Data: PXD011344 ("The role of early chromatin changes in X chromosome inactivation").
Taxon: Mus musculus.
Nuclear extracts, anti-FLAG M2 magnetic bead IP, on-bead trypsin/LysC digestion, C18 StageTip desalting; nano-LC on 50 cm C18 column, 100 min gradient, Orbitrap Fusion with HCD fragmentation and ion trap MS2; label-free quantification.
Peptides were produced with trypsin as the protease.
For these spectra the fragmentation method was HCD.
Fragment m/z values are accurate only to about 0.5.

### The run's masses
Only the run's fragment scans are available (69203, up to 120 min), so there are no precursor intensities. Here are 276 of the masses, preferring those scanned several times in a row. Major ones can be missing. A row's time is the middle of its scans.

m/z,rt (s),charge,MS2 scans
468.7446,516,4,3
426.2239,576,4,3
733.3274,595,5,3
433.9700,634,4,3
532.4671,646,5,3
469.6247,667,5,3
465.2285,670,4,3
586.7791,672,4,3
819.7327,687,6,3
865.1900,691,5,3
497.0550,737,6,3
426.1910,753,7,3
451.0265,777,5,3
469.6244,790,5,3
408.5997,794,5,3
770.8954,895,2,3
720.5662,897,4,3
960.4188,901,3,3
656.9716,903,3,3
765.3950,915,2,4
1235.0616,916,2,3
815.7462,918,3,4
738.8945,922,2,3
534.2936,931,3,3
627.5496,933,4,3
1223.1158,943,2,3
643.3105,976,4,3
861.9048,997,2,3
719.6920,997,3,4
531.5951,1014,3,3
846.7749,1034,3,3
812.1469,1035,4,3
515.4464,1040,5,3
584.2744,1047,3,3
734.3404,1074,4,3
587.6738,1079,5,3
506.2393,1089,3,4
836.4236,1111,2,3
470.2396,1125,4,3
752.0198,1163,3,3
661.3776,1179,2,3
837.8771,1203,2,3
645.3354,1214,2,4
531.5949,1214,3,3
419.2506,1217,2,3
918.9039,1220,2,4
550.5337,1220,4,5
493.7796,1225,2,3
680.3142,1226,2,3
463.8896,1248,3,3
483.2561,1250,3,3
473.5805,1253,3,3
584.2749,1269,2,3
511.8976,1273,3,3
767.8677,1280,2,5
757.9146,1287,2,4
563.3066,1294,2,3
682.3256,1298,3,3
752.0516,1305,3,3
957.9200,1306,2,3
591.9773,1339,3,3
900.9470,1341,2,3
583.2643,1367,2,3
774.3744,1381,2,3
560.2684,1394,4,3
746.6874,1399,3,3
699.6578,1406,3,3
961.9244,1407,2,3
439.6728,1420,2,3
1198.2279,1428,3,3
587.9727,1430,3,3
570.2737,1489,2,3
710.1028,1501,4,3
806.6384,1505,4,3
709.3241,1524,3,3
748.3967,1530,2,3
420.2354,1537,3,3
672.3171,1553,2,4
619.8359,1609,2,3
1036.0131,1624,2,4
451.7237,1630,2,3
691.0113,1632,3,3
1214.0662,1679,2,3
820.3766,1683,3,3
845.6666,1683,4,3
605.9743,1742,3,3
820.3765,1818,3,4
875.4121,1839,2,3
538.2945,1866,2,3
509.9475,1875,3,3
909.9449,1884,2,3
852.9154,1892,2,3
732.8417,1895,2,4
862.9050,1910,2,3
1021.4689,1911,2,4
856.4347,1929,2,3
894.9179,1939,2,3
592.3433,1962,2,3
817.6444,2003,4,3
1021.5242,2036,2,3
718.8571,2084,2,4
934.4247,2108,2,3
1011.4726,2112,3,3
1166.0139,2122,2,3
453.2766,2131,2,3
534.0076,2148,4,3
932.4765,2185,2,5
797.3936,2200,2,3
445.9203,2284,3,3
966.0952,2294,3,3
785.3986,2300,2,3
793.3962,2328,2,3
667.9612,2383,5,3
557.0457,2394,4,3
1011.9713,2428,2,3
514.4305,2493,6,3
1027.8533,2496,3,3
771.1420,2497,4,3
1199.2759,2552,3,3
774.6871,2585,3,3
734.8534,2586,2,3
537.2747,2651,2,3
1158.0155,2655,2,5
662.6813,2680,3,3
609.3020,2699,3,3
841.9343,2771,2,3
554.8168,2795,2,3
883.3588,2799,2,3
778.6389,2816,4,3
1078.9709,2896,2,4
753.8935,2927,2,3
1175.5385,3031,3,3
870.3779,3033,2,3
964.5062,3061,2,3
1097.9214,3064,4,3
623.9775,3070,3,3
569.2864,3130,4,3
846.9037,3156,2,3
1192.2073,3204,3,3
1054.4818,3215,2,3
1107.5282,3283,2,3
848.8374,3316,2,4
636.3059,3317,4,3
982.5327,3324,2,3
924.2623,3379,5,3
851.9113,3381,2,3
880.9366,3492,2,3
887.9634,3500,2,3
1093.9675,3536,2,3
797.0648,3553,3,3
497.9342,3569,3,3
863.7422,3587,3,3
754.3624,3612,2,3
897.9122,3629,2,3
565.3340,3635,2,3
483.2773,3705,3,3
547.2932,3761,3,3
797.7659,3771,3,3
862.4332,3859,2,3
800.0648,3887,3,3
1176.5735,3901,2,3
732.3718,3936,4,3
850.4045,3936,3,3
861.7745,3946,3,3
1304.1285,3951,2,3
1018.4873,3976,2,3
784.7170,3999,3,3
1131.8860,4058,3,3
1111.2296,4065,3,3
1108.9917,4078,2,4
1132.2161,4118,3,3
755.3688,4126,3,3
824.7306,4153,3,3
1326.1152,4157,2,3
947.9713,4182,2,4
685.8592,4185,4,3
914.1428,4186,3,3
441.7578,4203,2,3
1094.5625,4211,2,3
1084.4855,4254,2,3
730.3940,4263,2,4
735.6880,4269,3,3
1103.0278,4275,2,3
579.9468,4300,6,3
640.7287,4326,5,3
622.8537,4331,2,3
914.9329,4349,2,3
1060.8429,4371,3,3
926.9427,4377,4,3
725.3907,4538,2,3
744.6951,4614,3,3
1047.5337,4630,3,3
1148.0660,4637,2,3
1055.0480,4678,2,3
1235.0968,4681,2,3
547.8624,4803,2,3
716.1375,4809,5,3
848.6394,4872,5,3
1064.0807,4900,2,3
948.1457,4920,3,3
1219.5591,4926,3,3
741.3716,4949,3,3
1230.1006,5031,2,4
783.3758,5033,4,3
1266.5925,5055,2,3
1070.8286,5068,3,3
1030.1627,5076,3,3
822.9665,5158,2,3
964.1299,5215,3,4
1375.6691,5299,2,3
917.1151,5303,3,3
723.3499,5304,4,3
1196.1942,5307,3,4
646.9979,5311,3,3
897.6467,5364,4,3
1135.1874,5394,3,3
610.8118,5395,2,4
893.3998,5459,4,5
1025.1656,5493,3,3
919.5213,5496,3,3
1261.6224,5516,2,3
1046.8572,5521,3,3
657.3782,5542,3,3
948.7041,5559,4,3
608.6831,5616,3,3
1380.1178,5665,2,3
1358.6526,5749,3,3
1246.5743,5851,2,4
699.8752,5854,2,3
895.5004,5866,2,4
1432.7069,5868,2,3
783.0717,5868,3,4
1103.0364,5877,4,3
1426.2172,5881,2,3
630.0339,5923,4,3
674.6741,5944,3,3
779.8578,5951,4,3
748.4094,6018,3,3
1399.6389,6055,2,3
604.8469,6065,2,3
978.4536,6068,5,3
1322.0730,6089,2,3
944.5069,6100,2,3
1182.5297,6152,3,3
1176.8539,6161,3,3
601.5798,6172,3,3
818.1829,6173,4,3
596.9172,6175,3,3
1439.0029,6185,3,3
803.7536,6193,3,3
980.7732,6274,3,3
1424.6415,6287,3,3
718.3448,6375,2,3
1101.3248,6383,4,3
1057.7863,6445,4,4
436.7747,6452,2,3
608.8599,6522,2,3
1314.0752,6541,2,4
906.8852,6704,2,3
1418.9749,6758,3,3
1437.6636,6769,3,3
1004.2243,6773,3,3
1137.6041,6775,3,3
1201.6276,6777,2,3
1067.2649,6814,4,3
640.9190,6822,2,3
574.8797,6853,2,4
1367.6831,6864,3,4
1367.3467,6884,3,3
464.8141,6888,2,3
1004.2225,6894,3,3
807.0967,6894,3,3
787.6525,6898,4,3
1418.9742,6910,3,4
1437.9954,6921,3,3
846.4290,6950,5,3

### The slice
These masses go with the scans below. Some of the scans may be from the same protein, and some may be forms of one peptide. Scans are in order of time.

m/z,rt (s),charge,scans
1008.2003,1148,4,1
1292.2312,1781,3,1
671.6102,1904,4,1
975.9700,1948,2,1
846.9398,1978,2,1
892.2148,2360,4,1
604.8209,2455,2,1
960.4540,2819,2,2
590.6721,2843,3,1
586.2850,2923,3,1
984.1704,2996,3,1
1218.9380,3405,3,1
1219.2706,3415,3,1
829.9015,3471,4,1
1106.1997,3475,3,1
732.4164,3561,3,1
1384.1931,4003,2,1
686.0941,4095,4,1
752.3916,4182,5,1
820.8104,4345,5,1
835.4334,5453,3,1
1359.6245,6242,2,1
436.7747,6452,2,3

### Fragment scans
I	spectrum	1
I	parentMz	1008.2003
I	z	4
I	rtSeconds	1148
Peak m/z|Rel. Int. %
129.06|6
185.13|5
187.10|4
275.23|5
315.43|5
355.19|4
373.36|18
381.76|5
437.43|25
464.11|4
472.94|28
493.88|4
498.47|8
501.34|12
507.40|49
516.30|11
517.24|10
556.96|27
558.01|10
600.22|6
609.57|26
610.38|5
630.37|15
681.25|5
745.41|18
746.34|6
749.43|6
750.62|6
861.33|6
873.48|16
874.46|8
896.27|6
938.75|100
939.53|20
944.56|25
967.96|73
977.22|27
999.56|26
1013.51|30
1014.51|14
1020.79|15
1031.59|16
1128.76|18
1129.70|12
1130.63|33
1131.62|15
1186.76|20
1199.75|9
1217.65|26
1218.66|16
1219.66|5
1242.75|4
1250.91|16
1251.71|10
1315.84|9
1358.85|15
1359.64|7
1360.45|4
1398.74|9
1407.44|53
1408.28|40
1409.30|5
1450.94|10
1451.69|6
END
Proposed sequence: RASSDLDQASVSPSEEDSESPSESEKTSDQDFTPEKK, probability 99%
Fragment assignments: {"y2": 275.23, "y4": 501.34, "y6": 749.43, "y17^2+": 977.22, "y18^2+": 1020.79, "y20^2+": 1128.76, "y22^2+": 1250.91, "y24^2+": 1358.85, "y25^2+": 1407.44, "y25^3+": 938.75, "y26^2+": 1450.94, "b3": 315.43, "b6": 630.37, "b7": 745.41, "b7^2+": 373.36, "b8": 873.48, "b8^2+": 437.43, "b9": 944.56, "b9^2+": 472.94, "b10": 1031.59, "b10^2+": 516.30, "b11": 1130.63, "b12": 1217.65, "b12^2+": 609.57, "b10-H2O^2+": 507.40, "b10-H2O or b29^3+": 1013.51, "b7 isotope": 746.34, "b8 isotope": 874.46, "b12 isotope": 1218.66}

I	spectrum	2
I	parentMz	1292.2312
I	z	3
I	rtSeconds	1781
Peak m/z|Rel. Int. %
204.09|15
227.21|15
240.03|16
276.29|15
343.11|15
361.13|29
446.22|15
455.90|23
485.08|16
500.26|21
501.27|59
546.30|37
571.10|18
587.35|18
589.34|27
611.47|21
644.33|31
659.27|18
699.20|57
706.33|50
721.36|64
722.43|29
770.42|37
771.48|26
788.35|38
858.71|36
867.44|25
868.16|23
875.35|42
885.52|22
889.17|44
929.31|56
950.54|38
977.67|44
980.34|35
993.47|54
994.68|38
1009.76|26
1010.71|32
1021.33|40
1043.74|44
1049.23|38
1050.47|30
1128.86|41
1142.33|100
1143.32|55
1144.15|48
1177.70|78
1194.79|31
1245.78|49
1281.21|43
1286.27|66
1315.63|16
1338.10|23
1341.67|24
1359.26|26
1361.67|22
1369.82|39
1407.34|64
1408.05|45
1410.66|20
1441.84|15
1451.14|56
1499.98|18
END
Compared with scan 1, this peptide measures about 155.10 Da lighter. The peaks in common include scan 1's y4, y17^2+, y20^2+, y24^2+, y25^2+ and y26^2+.
Proposed sequence: ASSDLDQASVSPSEEDSESPSESEKTSDQ[Deamidated]DFTPEKK, probability 75% or something else, probability 25%
Fragment assignments: {"y4": 501.27, "y8": 993.47, "y15^2+": 885.52, "y17^2+": 977.67, "y18^2+": 1021.33, "y20^2+": 1128.86, "y23^2+": 1315.63, "y24^2+": 1359.26, "y25^2+": 1407.34, "y26^2+": 1451.14, "b4": 361.13, "b6": 589.34, "b8": 788.35, "b9": 875.35, "b20^2+": 1009.76, "b28^2+": 1441.84, "b4-H2O": 343.11, "a5": 446.22, "p-H2O^3+": 1286.27}

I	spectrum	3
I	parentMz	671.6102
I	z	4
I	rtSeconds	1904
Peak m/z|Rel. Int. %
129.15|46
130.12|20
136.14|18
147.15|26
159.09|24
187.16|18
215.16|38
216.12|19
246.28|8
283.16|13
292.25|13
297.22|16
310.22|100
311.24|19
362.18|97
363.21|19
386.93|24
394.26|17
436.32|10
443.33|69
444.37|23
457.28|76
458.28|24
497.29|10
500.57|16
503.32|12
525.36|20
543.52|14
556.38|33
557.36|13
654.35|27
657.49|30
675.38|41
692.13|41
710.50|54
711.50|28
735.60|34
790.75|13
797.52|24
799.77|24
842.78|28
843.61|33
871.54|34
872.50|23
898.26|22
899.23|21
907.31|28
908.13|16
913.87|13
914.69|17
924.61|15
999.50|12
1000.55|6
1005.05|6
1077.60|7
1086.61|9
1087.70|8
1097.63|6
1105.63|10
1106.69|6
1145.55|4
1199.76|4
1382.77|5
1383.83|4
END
Proposed sequence: KPPAPPSPVQSQSPSTNWSPAVPAKK, probability 99%
Fragment assignments: {"y1": 147.15, "y4": 443.33, "y7": 710.50, "y8": 797.52, "y10": 1097.63, "y13": 1382.77, "y13^2+": 692.13, "y14^2+": 735.60, "y15^2+": 799.77, "y17^2+": 907.31, "y19^2+": 1005.05, "y22^2+": 1145.55, "b4": 394.26, "b5^2+": 246.28, "b7": 675.38, "b8^2+": 386.93, "b9": 871.54, "b9^2+": 436.32, "b10": 999.50, "b10^2+": 500.57, "b11": 1086.61, "y1-H2O": 129.15, "y5-NH3": 525.36, "b7-H2O": 657.49, "y16^2+ or b17-NH3^2+": 842.78, "imm W": 159.09, "y4 isotope": 444.37, "y7 isotope": 711.50, "b9 isotope": 872.50, "b10 isotope": 1000.55, "y13 isotope": 1383.83}

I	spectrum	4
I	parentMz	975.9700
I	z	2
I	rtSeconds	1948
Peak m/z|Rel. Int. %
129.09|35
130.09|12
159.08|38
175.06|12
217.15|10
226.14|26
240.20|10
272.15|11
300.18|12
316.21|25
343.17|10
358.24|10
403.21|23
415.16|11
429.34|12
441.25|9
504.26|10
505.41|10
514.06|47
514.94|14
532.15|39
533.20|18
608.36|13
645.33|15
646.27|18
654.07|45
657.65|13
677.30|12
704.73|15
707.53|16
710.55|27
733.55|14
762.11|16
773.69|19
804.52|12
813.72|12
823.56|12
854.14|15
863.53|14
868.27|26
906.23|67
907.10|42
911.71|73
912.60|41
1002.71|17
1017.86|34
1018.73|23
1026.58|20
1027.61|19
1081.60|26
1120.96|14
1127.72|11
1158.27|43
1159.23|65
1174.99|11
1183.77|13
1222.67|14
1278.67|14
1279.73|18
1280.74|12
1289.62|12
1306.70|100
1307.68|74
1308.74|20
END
Proposed sequence: SEWELPKYNASSQQQR, probability 99%
Fragment assignments: {"y1": 175.06, "y5": 646.27, "y6": 733.55, "y7": 804.52, "y9": 1081.60, "y11": 1306.70, "y11^2+": 654.07, "y12^2+": 710.55, "y14^2+": 868.27, "b2": 217.15, "b3": 403.21, "b4": 532.15, "b5": 645.33, "y11-NH3": 1289.62, "a4": 504.26, "imm W": 159.08, "b4 isotope": 533.20, "y11 isotope": 1307.68}

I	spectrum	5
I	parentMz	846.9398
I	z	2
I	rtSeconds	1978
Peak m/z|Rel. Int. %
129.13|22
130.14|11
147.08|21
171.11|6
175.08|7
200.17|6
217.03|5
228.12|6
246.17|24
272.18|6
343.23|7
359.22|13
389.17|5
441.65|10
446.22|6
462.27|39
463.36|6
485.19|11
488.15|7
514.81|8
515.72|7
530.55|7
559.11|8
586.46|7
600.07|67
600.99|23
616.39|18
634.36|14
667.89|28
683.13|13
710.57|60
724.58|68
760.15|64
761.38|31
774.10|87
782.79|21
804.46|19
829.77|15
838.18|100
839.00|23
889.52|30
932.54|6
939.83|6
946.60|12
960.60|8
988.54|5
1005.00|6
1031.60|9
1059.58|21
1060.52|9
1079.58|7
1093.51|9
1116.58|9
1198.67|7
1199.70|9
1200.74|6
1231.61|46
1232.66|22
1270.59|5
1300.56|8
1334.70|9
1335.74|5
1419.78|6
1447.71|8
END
Proposed sequence: AGAEREFKGLGDCLVK, probability 99%
Fragment assignments: {"y1": 147.08, "y2": 246.17, "y3": 359.22, "y4": 462.27, "y6": 634.36, "y8": 804.46, "y9": 932.54, "y10": 1079.58, "y12^2+": 683.13, "y14^2+": 782.79, "b2": 129.13, "b3": 200.17, "b5": 485.19, "b8": 889.52, "b9": 946.60, "b10": 1059.58, "b11": 1116.58, "b12": 1231.61, "b13": 1334.70, "b13^2+": 667.89, "b14": 1447.71, "b14^2+": 724.58, "y2-H2O": 228.12, "a10": 1031.60, "a14": 1419.78, "b12^2+ or y6-H2O": 616.39, "b15^2+ or y14-H2O^2+": 774.10, "p-H2O^2+": 838.18, "y4 isotope": 463.36, "b10 isotope": 1060.52, "b12 isotope": 1232.66, "b13 isotope": 1335.74}

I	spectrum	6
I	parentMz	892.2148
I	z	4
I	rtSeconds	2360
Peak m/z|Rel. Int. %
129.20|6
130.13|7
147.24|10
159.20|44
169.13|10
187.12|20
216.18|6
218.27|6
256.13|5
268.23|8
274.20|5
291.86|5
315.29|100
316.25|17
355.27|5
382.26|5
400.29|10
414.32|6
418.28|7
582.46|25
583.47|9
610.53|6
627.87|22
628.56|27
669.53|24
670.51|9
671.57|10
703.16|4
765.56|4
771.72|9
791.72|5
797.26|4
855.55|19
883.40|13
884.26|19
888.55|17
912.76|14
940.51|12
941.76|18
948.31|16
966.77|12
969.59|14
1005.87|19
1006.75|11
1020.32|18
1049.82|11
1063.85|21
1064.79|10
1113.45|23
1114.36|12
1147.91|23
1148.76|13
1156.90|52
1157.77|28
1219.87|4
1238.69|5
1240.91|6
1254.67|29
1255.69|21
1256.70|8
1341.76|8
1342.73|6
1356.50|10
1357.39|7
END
Proposed sequence: SVSGSPEPAAKKPPAPPSPVQSQSPSTNWSPAVPAK, probability 99%
Fragment assignments: {"y1": 147.24, "y2": 218.27, "y3": 315.29, "y4": 414.32, "y6": 582.46, "y6^2+": 291.86, "y7": 669.53, "y8": 855.55, "y9": 969.59, "y12": 1254.67, "y12^2+": 627.87, "y13": 1341.76, "y13^2+": 671.57, "b2": 187.12, "b3": 274.20, "b5": 418.28, "b10": 883.40, "b15^2+": 703.16, "b20^2+": 941.76, "b21^2+": 1005.87, "b23^2+": 1113.45, "b24^2+": 1156.90, "b24^3+": 771.72, "b28^2+": 1356.50, "b29^3+": 966.77, "y1-H2O": 129.20, "y1-NH3": 130.13, "b2-H2O": 169.13, "b3-H2O": 256.13, "b5-H2O": 400.29, "b24-H2O^2+": 1147.91, "imm W": 159.20, "y6 isotope": 583.47, "y7 isotope": 670.51, "y12 isotope": 1255.69, "y13 isotope": 1342.73}

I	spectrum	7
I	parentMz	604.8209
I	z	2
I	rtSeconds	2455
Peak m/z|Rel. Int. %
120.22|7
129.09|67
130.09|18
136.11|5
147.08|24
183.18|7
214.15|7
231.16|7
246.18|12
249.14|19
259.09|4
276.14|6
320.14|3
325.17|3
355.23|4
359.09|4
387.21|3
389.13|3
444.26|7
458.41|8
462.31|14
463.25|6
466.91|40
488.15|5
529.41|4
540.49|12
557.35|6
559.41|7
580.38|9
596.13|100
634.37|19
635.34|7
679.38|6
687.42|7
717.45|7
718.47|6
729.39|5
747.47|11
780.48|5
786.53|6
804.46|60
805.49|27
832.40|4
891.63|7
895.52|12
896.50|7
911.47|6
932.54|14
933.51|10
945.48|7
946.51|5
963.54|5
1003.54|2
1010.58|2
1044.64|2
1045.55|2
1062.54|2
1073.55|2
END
Relative to scan 5, the neutral mass is about 484.24 Da lighter. Recurring here: that scan's y1, y2, y6, y8 and y9. Shifted by that mass, divided by the ion's charge: that scan's b14 to 963.54 (b9 here), y14^2+ to 540.49 (y10^2+ here).
Proposed sequence: EFKGLGDCLVK, probability 99%
Fragment assignments: {"y1": 147.08, "y2": 246.18, "y6": 634.37, "y7": 747.47, "y8": 804.46, "y9": 932.54, "y9^2+": 466.91, "y10^2+": 540.49, "b9": 963.54, "b10": 1062.54, "y1-H2O": 129.09, "y5-H2O": 559.41, "y8-H2O": 786.53, "b2-H2O": 259.09, "b3-H2O": 387.21, "b5-H2O": 557.35, "b8-H2O": 832.40, "b9-H2O": 945.48, "b10-H2O": 1044.64, "a2": 249.14, "y4 or b4": 462.31, "p-H2O^2+": 596.13, "imm F": 120.22, "y6 isotope": 635.34, "y8 isotope": 805.49, "y9 isotope": 933.51}

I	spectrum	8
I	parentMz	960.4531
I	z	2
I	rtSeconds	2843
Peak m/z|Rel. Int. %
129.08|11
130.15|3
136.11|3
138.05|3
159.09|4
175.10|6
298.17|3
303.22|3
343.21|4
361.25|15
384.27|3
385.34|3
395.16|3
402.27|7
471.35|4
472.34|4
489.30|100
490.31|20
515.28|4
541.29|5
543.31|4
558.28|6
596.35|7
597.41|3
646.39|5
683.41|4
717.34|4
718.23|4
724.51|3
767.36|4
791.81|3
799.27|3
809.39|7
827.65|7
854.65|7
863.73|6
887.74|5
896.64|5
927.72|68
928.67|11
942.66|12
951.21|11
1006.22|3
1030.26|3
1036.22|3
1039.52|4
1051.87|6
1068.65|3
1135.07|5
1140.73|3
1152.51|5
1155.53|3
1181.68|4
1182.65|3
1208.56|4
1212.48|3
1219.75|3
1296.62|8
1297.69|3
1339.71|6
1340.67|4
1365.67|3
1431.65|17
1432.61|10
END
Proposed sequence: KGTDIMYTGTLDC[Dioxidation]WRK, probability 75% or KGTDIMYTGTLDCW[Dioxidation]RK, probability 5% or something else, probability 20%
Fragment assignments (first sequence): {"y2": 303.22, "y3": 489.30, "b4": 402.27, "b5": 515.28, "b6": 646.39, "b7": 809.39, "b10": 1068.65, "b11": 1181.68, "b12": 1296.62, "b13": 1431.65, "y1-H2O": 129.08, "y3-H2O": 471.35, "b4-H2O": 384.27, "p-H2O^2+": 951.21, "imm Y": 136.11, "imm W": 159.09, "y3 isotope": 490.31, "b11 isotope": 1182.65, "b12 isotope": 1297.69, "b13 isotope": 1432.61}

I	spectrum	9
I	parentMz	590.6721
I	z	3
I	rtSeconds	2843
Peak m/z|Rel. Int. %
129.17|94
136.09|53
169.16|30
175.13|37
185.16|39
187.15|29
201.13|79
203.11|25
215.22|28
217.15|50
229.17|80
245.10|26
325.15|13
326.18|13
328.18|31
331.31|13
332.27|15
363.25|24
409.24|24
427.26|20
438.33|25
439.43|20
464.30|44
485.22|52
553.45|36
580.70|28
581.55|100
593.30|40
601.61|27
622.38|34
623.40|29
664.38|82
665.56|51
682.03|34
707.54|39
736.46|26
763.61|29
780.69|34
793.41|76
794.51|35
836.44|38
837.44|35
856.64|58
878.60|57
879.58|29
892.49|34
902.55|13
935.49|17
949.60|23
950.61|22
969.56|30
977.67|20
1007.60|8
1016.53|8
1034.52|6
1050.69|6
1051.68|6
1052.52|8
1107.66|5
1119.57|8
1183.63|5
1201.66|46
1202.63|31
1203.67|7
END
Proposed sequence: VEVIKPLVVEAETTSR, probability 99%
Fragment assignments: {"y1": 175.13, "y3": 363.25, "y4": 464.30, "y5": 593.30, "y6": 664.38, "y7": 793.41, "y8": 892.49, "y11": 1201.66, "y11^2+": 601.61, "y15^2+": 836.44, "b2": 229.17, "b3": 328.18, "b8": 878.60, "b9": 977.67, "y2-NH3": 245.10, "y11-H2O": 1183.63, "a2": 201.13, "y7 isotope": 794.51, "b8 isotope": 879.58, "y11 isotope": 1202.63}

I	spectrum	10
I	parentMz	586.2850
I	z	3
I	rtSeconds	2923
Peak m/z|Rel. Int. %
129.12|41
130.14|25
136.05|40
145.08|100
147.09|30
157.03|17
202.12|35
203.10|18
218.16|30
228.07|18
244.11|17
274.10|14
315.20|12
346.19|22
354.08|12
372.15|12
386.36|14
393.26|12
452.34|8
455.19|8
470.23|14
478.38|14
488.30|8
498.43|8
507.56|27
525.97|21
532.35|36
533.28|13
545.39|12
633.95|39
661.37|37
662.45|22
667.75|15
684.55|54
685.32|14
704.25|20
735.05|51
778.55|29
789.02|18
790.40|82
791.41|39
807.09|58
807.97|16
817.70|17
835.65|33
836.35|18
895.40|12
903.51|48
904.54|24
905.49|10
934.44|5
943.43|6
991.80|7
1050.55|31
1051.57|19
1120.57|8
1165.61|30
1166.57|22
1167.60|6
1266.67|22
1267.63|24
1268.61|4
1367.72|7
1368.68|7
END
Proposed sequence: SGGSTTTDFLEEWKAK, probability 99%
Fragment assignments: {"y1": 147.09, "y2": 218.16, "y3": 346.19, "y4": 532.35, "y5": 661.37, "y6": 790.40, "y7": 903.51, "y7^2+": 452.34, "y8": 1050.55, "y8^2+": 525.97, "y9": 1165.61, "y10": 1266.67, "y10^2+": 633.95, "y11": 1367.72, "y11^2+": 684.55, "y12^2+": 735.05, "y13^2+": 778.55, "y14^2+": 807.09, "y15^2+": 835.65, "b2": 145.08, "b3": 202.12, "b8^2+": 354.08, "y1-H2O": 129.12, "b5-H2O": 372.15, "b9-H2O": 836.35, "y4 isotope": 533.28, "y6 isotope": 791.41, "y7 isotope": 904.54, "y8 isotope": 1051.57, "y9 isotope": 1166.57, "y11 isotope": 1368.68}

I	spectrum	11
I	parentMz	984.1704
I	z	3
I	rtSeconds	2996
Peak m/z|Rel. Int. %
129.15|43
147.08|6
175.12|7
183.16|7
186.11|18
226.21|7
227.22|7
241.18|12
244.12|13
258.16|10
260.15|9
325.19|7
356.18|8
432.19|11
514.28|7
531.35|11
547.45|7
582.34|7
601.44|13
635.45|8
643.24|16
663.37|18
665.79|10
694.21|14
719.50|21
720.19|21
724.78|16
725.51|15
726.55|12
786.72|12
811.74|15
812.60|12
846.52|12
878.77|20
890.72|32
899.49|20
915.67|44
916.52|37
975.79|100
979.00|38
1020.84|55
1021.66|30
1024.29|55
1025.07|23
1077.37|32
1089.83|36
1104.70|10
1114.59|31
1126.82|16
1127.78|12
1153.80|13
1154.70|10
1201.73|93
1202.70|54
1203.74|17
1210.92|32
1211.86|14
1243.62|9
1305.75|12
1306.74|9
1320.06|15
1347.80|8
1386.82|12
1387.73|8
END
Proposed sequence: STENVNKMPELSSFGKPSSSVQGTGLIR, probability 90%
Fragment assignments: {"y1": 175.12, "y11": 1104.70, "y12": 1201.73, "y12^2+": 601.44, "y14": 1386.82, "y14^2+": 694.21, "y19^2+": 975.79, "y20^2+": 1024.29, "y21^2+": 1089.83, "y22^2+": 1153.80, "y23^2+": 1210.92, "y25^3+": 878.77, "b4": 432.19, "b5": 531.35, "b11": 1243.62, "b5-NH3": 514.28, "b12^2+ or y13^2+": 665.79, "y12 isotope": 1202.70, "y14 isotope": 1387.73}

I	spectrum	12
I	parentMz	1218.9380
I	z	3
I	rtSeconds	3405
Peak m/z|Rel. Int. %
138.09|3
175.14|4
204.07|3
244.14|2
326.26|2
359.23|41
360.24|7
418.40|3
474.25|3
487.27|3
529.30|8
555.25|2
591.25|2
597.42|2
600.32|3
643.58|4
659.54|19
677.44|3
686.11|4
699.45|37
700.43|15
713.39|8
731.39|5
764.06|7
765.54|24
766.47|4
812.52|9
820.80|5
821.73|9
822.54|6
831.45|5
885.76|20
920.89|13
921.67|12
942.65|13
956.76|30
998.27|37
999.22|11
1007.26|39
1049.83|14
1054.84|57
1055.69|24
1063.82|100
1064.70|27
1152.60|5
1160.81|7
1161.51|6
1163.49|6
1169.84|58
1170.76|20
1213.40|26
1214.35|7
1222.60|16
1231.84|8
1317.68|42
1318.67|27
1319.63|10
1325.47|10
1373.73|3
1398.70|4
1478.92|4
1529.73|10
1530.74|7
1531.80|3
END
Proposed sequence: KREDAITQQNTIQNEAATLPDPGTSYLPQDPSR, probability 99%
Fragment assignments: {"y1": 175.14, "y3": 359.23, "y4": 474.25, "y6": 699.45, "y7": 812.52, "y10": 1163.49, "y12": 1317.68, "y12^2+": 659.54, "y14": 1529.73, "y14^2+": 765.54, "b4": 529.30, "b5": 600.32, "b6": 713.39, "b11^2+": 643.58, "b12": 1398.70, "b13^2+": 764.06, "b15^2+": 885.76, "b16^2+": 920.89, "b17^2+": 956.76, "b18^2+": 1007.26, "b19^2+": 1063.82, "b21^2+": 1169.84, "b27^2+": 1478.92, "y2-H2O": 244.14, "b18-H2O^2+": 998.27, "b19-H2O^2+": 1054.84, "b8 or b26-H2O^3+": 942.65, "y3 isotope": 360.24, "y6 isotope": 700.43, "y12 isotope": 1318.67, "y14 isotope": 1530.74}

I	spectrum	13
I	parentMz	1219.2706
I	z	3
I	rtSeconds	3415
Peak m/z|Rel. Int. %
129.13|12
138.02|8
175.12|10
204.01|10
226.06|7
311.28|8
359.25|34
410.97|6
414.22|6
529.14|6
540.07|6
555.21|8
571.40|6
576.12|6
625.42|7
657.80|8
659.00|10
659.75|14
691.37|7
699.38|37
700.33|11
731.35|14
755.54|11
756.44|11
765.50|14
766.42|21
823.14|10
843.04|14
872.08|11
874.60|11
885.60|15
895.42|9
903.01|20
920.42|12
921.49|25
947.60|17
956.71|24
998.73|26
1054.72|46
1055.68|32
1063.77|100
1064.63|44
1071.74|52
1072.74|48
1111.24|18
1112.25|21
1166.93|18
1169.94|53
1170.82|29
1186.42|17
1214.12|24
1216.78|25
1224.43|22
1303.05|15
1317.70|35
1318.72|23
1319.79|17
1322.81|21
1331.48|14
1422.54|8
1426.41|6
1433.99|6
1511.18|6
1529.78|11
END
Proposed sequence: KREDAITQQ[Deamidated]NTIQNEAATLPDPGTSYLPQDPSR, probability 25% or KREDAITQ[Deamidated]QNTIQNEAATLPDPGTSYLPQDPSR, probability 20% or KREDAITQQNTIQNEAATLPDPGTSYLPQDPSR with an M+1 precursor, probability 20% or KREDAITQQN[Deamidated]TIQNEAATLPDPGTSYLPQDPSR, probability 15% or something else, probability 20%
Fragment assignments (first sequence): {"y1": 175.12, "y3": 359.25, "y6": 699.38, "y12": 1317.70, "y14": 1529.78, "y14^2+": 765.50, "b3": 414.22, "b4": 529.14, "b9": 1071.74, "b16^2+": 921.49, "b19^2+": 1063.77, "b21^2+": 1169.94, "b26^2+": 1422.54, "b18-H2O^2+": 998.73, "y6 isotope": 700.33, "y12 isotope": 1318.72}

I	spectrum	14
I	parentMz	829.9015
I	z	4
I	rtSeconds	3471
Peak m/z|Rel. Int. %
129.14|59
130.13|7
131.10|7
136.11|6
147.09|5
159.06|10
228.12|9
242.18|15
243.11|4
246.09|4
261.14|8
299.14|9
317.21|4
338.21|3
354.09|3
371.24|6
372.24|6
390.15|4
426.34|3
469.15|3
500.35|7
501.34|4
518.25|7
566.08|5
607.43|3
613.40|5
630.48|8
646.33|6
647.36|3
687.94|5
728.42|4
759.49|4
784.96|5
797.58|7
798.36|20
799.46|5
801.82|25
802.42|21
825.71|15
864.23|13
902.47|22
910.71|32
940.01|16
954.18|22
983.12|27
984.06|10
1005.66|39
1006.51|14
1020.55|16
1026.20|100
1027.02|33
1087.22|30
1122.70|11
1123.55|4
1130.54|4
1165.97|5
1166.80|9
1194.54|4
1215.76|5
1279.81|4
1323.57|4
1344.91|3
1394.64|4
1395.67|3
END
Proposed sequence: LKEEIDLLNRDLDDMEDENEQLKQENK, probability 99%
Fragment assignments: {"y1": 147.09, "y2": 261.14, "y2^2+": 131.10, "y3": 390.15, "y4": 518.25, "y5": 646.33, "y6": 759.49, "y9": 1130.54, "y10^2+": 630.48, "y11^2+": 687.94, "y21^3+": 864.23, "y22^3+": 902.47, "y23^3+": 940.01, "y24^3+": 983.12, "y25^3+": 1026.20, "b2": 242.18, "b3": 371.24, "b5": 613.40, "b6": 728.42, "b20^2+": 1215.76, "b21^2+": 1279.81, "y1-H2O": 129.14, "y3-H2O": 372.24, "b17-H2O^2+": 1020.55, "p-H2O^4+": 825.71, "y5 isotope": 647.36}

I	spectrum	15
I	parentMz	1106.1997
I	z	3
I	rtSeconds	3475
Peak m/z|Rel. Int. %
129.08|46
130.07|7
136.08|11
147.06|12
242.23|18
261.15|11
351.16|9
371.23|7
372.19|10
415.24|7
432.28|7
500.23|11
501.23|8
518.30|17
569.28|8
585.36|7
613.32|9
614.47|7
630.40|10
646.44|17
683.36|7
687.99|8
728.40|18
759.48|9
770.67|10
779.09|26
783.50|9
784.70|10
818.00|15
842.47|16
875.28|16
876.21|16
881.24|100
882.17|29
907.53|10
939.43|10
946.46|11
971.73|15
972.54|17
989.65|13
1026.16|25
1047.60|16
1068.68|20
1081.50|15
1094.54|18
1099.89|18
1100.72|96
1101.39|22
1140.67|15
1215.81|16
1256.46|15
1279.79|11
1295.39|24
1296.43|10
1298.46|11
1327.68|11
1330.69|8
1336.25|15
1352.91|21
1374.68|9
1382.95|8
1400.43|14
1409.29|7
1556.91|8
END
The same neutral mass as scan 14, in a different charge state and at about the same time. The peaks in common include that scan's y1, y2, y4, y5, y6, y10^2+, y11^2+ and y25^3+.
Proposed sequence: LKEEIDLLNRDLDDMEDENEQLKQENK, probability 99%
Fragment assignments: {"y1": 147.06, "y2": 261.15, "y4": 518.30, "y5": 646.44, "y6": 759.48, "y10^2+": 630.40, "y11": 1374.68, "y11^2+": 687.99, "y13^2+": 818.00, "y14^2+": 875.28, "y16^2+": 989.65, "y21^2+": 1295.39, "y22^2+": 1352.91, "y23^2+": 1409.29, "y25^3+": 1026.16, "b2": 242.23, "b3": 371.23, "b5": 613.32, "b6": 728.40, "b9": 1068.68, "b13^2+": 784.70, "b15^2+": 907.53, "b20^2+": 1215.81, "b21^2+": 1279.79, "b22^2+": 1336.25, "y1-H2O": 129.08, "y3-H2O": 372.19, "a5": 585.36, "b4 or y4-H2O": 500.23, "b23^2+ or y23-H2O^2+": 1400.43}

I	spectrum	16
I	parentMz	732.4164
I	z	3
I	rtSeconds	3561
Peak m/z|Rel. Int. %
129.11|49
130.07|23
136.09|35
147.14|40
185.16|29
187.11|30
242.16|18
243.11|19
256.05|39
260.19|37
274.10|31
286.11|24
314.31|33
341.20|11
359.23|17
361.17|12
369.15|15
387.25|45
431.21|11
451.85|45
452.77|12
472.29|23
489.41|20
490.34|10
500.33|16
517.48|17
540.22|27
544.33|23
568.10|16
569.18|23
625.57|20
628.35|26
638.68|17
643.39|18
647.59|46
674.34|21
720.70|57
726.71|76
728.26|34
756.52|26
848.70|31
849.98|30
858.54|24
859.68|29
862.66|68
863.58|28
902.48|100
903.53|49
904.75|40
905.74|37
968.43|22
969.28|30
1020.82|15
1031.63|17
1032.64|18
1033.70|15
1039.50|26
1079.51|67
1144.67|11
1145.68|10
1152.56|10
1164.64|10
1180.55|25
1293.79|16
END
Proposed sequence: GSELLKKPPTLEPSMDIVLK, probability 99%
Fragment assignments: {"y1": 147.14, "y2": 260.19, "y3": 359.23, "y8": 902.48, "y8^2+": 451.85, "y9": 1031.63, "y10": 1144.67, "y13^2+": 720.70, "y15^2+": 848.70, "b3": 274.10, "b4": 387.25, "b5": 500.33, "b6": 628.35, "b7": 756.52, "b11": 1164.64, "b12": 1293.79, "b12^2+": 647.59, "b16^2+": 862.66, "b18^2+": 968.43, "y1-H2O": 129.11, "y2-H2O": 242.16, "y2-NH3": 243.11, "y3-H2O": 341.20, "b3-H2O": 256.05, "b4-H2O": 369.15, "y4 or a5": 472.29, "b10-H2O^2+ or y14-H2O^3+": 517.48, "p-H2O^3+": 726.71, "y8 isotope": 903.53, "y10 isotope": 1145.68}

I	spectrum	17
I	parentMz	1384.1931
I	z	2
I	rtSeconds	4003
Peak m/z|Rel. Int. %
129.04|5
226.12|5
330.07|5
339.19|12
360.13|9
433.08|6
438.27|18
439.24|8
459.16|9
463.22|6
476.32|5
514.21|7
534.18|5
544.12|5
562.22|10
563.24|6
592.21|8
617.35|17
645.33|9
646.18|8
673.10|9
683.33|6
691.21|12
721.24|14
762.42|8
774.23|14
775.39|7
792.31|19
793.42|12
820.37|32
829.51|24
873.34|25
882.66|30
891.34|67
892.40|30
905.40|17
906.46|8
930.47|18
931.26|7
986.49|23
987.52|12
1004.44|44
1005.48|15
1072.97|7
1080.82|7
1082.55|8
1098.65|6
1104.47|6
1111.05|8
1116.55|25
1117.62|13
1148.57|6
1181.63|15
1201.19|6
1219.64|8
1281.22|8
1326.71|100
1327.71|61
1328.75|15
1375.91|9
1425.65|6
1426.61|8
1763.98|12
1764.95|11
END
Proposed sequence: VTEECEEAIPQLVPIGETPDKENVK, probability 99%
Fragment assignments: {"y3": 360.13, "y5": 617.35, "y7": 829.51, "y8": 930.47, "y10": 1116.55, "y12": 1326.71, "y13": 1425.65, "y16": 1763.98, "y16^2+": 882.66, "y22^2+": 1219.64, "b3": 330.07, "b4": 459.16, "b5": 562.22, "b6": 691.21, "b7": 820.37, "b8": 891.34, "b9": 1004.44, "y1-H2O": 129.04, "y10-H2O": 1098.65, "b5-H2O": 544.12, "b8-H2O": 873.34, "b9-H2O": 986.49, "a5": 534.18, "a7": 792.31, "b8 isotope": 892.40, "b9-H2O isotope": 987.52, "b9 isotope": 1005.48, "y10 isotope": 1117.62, "y12 isotope": 1327.71, "y16 isotope": 1764.95}

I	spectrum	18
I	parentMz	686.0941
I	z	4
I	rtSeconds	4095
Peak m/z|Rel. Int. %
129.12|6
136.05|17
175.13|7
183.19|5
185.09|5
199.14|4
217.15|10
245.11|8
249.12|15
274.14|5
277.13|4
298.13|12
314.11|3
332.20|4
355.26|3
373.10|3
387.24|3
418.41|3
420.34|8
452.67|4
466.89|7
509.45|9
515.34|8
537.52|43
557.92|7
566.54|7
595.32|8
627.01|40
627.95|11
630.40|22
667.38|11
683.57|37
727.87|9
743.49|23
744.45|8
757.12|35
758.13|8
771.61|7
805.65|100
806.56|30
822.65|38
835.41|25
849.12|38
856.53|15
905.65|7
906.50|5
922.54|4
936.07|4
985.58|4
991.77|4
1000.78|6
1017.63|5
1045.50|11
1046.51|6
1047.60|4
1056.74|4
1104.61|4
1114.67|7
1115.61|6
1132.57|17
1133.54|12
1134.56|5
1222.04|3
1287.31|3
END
Proposed sequence: YISREEGPLSPFLGQLDEDYRTR, probability 99%
Fragment assignments: {"y1": 175.13, "y4": 595.32, "y4^2+": 298.13, "y6^2+": 420.34, "y10^2+": 627.01, "y11^2+": 683.57, "y12^2+": 757.12, "y13^2+": 805.65, "y13^3+": 537.52, "y14^2+": 849.12, "y15^2+": 905.65, "y21^3+": 822.65, "b2": 277.13, "b7": 835.41, "b7^2+": 418.41, "b8^2+": 466.89, "b9": 1045.50, "b10": 1132.57, "b22^3+": 856.53, "b10-H2O": 1114.67, "a2": 249.12, "a10": 1104.61, "imm Y": 136.05, "b9 isotope": 1046.51, "b10 isotope": 1133.54}

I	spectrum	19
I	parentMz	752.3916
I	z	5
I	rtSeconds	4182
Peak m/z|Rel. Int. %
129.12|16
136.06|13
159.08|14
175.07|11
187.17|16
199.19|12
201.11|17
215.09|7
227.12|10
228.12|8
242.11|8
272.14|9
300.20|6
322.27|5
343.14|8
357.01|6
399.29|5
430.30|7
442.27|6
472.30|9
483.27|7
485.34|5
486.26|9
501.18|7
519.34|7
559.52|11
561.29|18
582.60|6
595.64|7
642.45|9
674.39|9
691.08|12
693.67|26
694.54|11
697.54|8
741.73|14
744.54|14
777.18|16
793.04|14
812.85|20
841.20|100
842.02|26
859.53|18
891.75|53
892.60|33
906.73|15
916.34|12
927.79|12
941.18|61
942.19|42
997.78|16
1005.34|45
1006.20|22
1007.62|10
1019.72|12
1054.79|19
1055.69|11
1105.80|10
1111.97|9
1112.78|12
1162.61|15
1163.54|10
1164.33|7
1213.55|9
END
Proposed sequence: GSASESPSASVAEATTTDVQVTPTALLQLDREQIRK with an M+1 precursor, probability 90%
Fragment assignments: {"y14^2+": 841.20, "y15^2+": 891.75, "y16^2+": 941.18, "y17^2+": 1005.34, "y18^2+": 1054.79, "y19^2+": 1111.97, "y20^2+": 1162.61, "b6": 519.34, "y1-H2O": 129.12, "y3-NH3": 399.29, "b6-H2O": 501.18, "b14-H2O or y21^2+": 1213.55}

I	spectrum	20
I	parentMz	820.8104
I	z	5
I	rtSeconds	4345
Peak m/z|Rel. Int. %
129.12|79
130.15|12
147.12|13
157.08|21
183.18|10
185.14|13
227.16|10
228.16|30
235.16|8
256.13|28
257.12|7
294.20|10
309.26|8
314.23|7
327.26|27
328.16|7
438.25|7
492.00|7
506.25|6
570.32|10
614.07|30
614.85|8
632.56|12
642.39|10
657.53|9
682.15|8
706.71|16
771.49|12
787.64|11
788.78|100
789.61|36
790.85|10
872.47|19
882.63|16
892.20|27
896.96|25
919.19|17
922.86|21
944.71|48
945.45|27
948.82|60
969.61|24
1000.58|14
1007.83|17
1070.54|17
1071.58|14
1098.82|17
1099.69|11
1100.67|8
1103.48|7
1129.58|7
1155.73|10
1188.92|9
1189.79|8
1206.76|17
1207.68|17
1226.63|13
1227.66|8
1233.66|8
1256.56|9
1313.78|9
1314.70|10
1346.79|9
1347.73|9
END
Proposed sequence: VKVPLPHSILSESSDVCLFTKDEFDSPEQTEGFYKK, probability 99%
Fragment assignments: {"y1": 147.12, "y3": 438.25, "y5": 642.39, "y7": 872.47, "y8": 1000.58, "y9": 1129.58, "y10": 1226.63, "y10^2+": 614.07, "y11^2+": 657.53, "y13^2+": 788.78, "y18^2+": 1098.82, "y20^2+": 1206.76, "y21^2+": 1256.56, "y31^3+": 1188.92, "b2": 228.16, "b3": 327.26, "y1-H2O": 129.12, "b3-H2O": 309.26, "y6 or b7": 771.49, "y11 or y22^2+": 1313.78, "y10 isotope": 1227.66}

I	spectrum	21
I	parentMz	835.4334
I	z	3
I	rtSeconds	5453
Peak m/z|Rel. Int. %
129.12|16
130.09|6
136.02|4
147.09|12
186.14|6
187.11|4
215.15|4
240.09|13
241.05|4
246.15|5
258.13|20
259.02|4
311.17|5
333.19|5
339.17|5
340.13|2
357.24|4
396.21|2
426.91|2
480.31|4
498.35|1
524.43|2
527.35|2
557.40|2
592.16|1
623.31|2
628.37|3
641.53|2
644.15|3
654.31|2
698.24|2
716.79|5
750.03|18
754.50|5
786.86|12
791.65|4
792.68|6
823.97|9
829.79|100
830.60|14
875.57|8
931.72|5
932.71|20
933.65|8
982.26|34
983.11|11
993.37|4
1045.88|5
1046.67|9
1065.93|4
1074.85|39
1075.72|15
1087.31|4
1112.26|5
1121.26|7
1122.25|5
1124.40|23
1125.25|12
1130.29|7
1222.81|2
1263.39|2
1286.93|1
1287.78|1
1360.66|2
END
Proposed sequence: EQVGKVDEIFGQLRDFYFSVK, probability 99%
Fragment assignments: {"y1": 147.09, "y2": 246.15, "y3": 333.19, "y4": 480.31, "y15^2+": 932.71, "y16^2+": 982.26, "y18^2+": 1074.85, "y19^2+": 1124.40, "y19^3+": 750.03, "b2": 258.13, "b3": 357.24, "b6": 641.53, "b16^2+": 931.72, "b19^2+": 1130.29, "y1-H2O": 129.12, "b2-H2O": 240.09, "b3-H2O": 339.17, "b6-H2O": 623.31, "p-H2O^3+": 829.79, "imm Y": 136.02}

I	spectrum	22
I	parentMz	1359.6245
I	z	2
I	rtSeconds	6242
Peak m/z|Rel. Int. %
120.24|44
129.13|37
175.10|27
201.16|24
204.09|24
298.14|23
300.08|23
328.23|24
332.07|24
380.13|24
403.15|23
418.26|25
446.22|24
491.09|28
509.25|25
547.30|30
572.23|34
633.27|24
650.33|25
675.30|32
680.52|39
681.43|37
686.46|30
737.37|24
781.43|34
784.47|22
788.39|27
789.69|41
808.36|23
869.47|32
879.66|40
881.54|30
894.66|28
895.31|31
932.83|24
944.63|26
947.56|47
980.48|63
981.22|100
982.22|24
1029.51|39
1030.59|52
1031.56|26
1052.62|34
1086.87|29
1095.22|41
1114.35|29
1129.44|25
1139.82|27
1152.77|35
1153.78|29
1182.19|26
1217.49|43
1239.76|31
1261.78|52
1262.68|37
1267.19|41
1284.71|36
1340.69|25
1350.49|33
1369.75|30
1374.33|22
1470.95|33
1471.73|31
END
Proposed sequence: unidentified

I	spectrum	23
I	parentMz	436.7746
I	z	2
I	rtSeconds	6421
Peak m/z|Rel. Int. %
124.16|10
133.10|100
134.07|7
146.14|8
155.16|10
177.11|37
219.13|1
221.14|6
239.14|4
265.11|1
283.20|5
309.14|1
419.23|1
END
Proposed sequence: not identified

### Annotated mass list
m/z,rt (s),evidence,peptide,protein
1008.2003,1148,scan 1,RASSDLDQASVSPSEEDSESPSESEKTSDQDFTPEKK,Hdgfl2
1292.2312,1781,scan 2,ASSDLDQASVSPSEEDSESPSESEKTSDQ[Deamidated]DFTPEKK (uncertain),"Hdgfl2, if the peptide is right"
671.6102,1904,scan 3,KPPAPPSPVQSQSPSTNWSPAVPAKK,Srrm1
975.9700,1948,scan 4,SEWELPKYNASSQQQR,Arhgap12
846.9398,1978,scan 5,AGAEREFKGLGDCLVK,Slc25a5
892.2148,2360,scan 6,SVSGSPEPAAKKPPAPPSPVQSQSPSTNWSPAVPAK,Srrm1
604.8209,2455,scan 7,EFKGLGDCLVK,Slc25a5
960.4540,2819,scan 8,KGTDIMYTGTLDC[Dioxidation]WRK (site uncertain),Slc25a5
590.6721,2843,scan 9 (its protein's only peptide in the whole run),VEVIKPLVVEAETTSR,Hmgcr (rests on one peptide)
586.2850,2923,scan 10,SGGSTTTDFLEEWKAK,Pawr
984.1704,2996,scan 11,STENVNKMPELSSFGKPSSSVQGTGLIR,Arhgap12
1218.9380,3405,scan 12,KREDAITQQNTIQNEAATLPDPGTSYLPQDPSR,Pawr
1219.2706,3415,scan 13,KREDAITQQ[Deamidated]NTIQNEAATLPDPGTSYLPQDPSR (only a guess),"Pawr, if the peptide is right"
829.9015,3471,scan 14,LKEEIDLLNRDLDDMEDENEQLKQENK,Pawr
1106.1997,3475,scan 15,LKEEIDLLNRDLDDMEDENEQLKQENK,Pawr
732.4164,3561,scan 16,GSELLKKPPTLEPSMDIVLK,Rrbp1
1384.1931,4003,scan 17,VTEECEEAIPQLVPIGETPDKENVK,Rsl1d1
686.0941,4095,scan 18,YISREEGPLSPFLGQLDEDYRTR,Znf318
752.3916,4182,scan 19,GSASESPSASVAEATTTDVQVTPTALLQLDREQIRK with an M+1 precursor,Rsl1d1
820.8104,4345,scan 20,VKVPLPHSILSESSDVCLFTKDEFDSPEQTEGFYKK,Rsl1d1
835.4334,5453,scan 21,EQVGKVDEIFGQLRDFYFSVK,Gar1
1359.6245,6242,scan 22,unknown,-
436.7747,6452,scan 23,unknown,-

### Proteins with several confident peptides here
- Scans 3 and 6: 2 peptides of Serine/arginine repetitive matrix protein 1 (Srrm1, Q52KI8). These scans cover residues 793-829 of its 946 residues.
- Scans 4 and 11: 2 peptides of Rho GTPase-activating protein 12 (Arhgap12, Q8C0D4). These scans cover residues 101-128 and 381-396 of its 838 residues.
- Scans 5, 7 and 8: 3 peptides of ADP/ATP translocase 2 (Slc25a5, P51881). These scans cover residues 148-163 and 245-260 of its 298 residues.
- Scans 10, 12, 14 and 15: 3 peptides of PRKC apoptosis WT1 regulator protein (Pawr, Q925B0). These scans cover residues 8-23, 181-213 and 296-322 of its 333 residues. Scan 13 may belong here too.
- Scans 17, 19 and 20: 3 peptides of Ribosomal L1 domain-containing protein 1 (Rsl1d1, Q8BVY0). These scans cover residues 3-38, 80-115 and 343-367 of its 452 residues.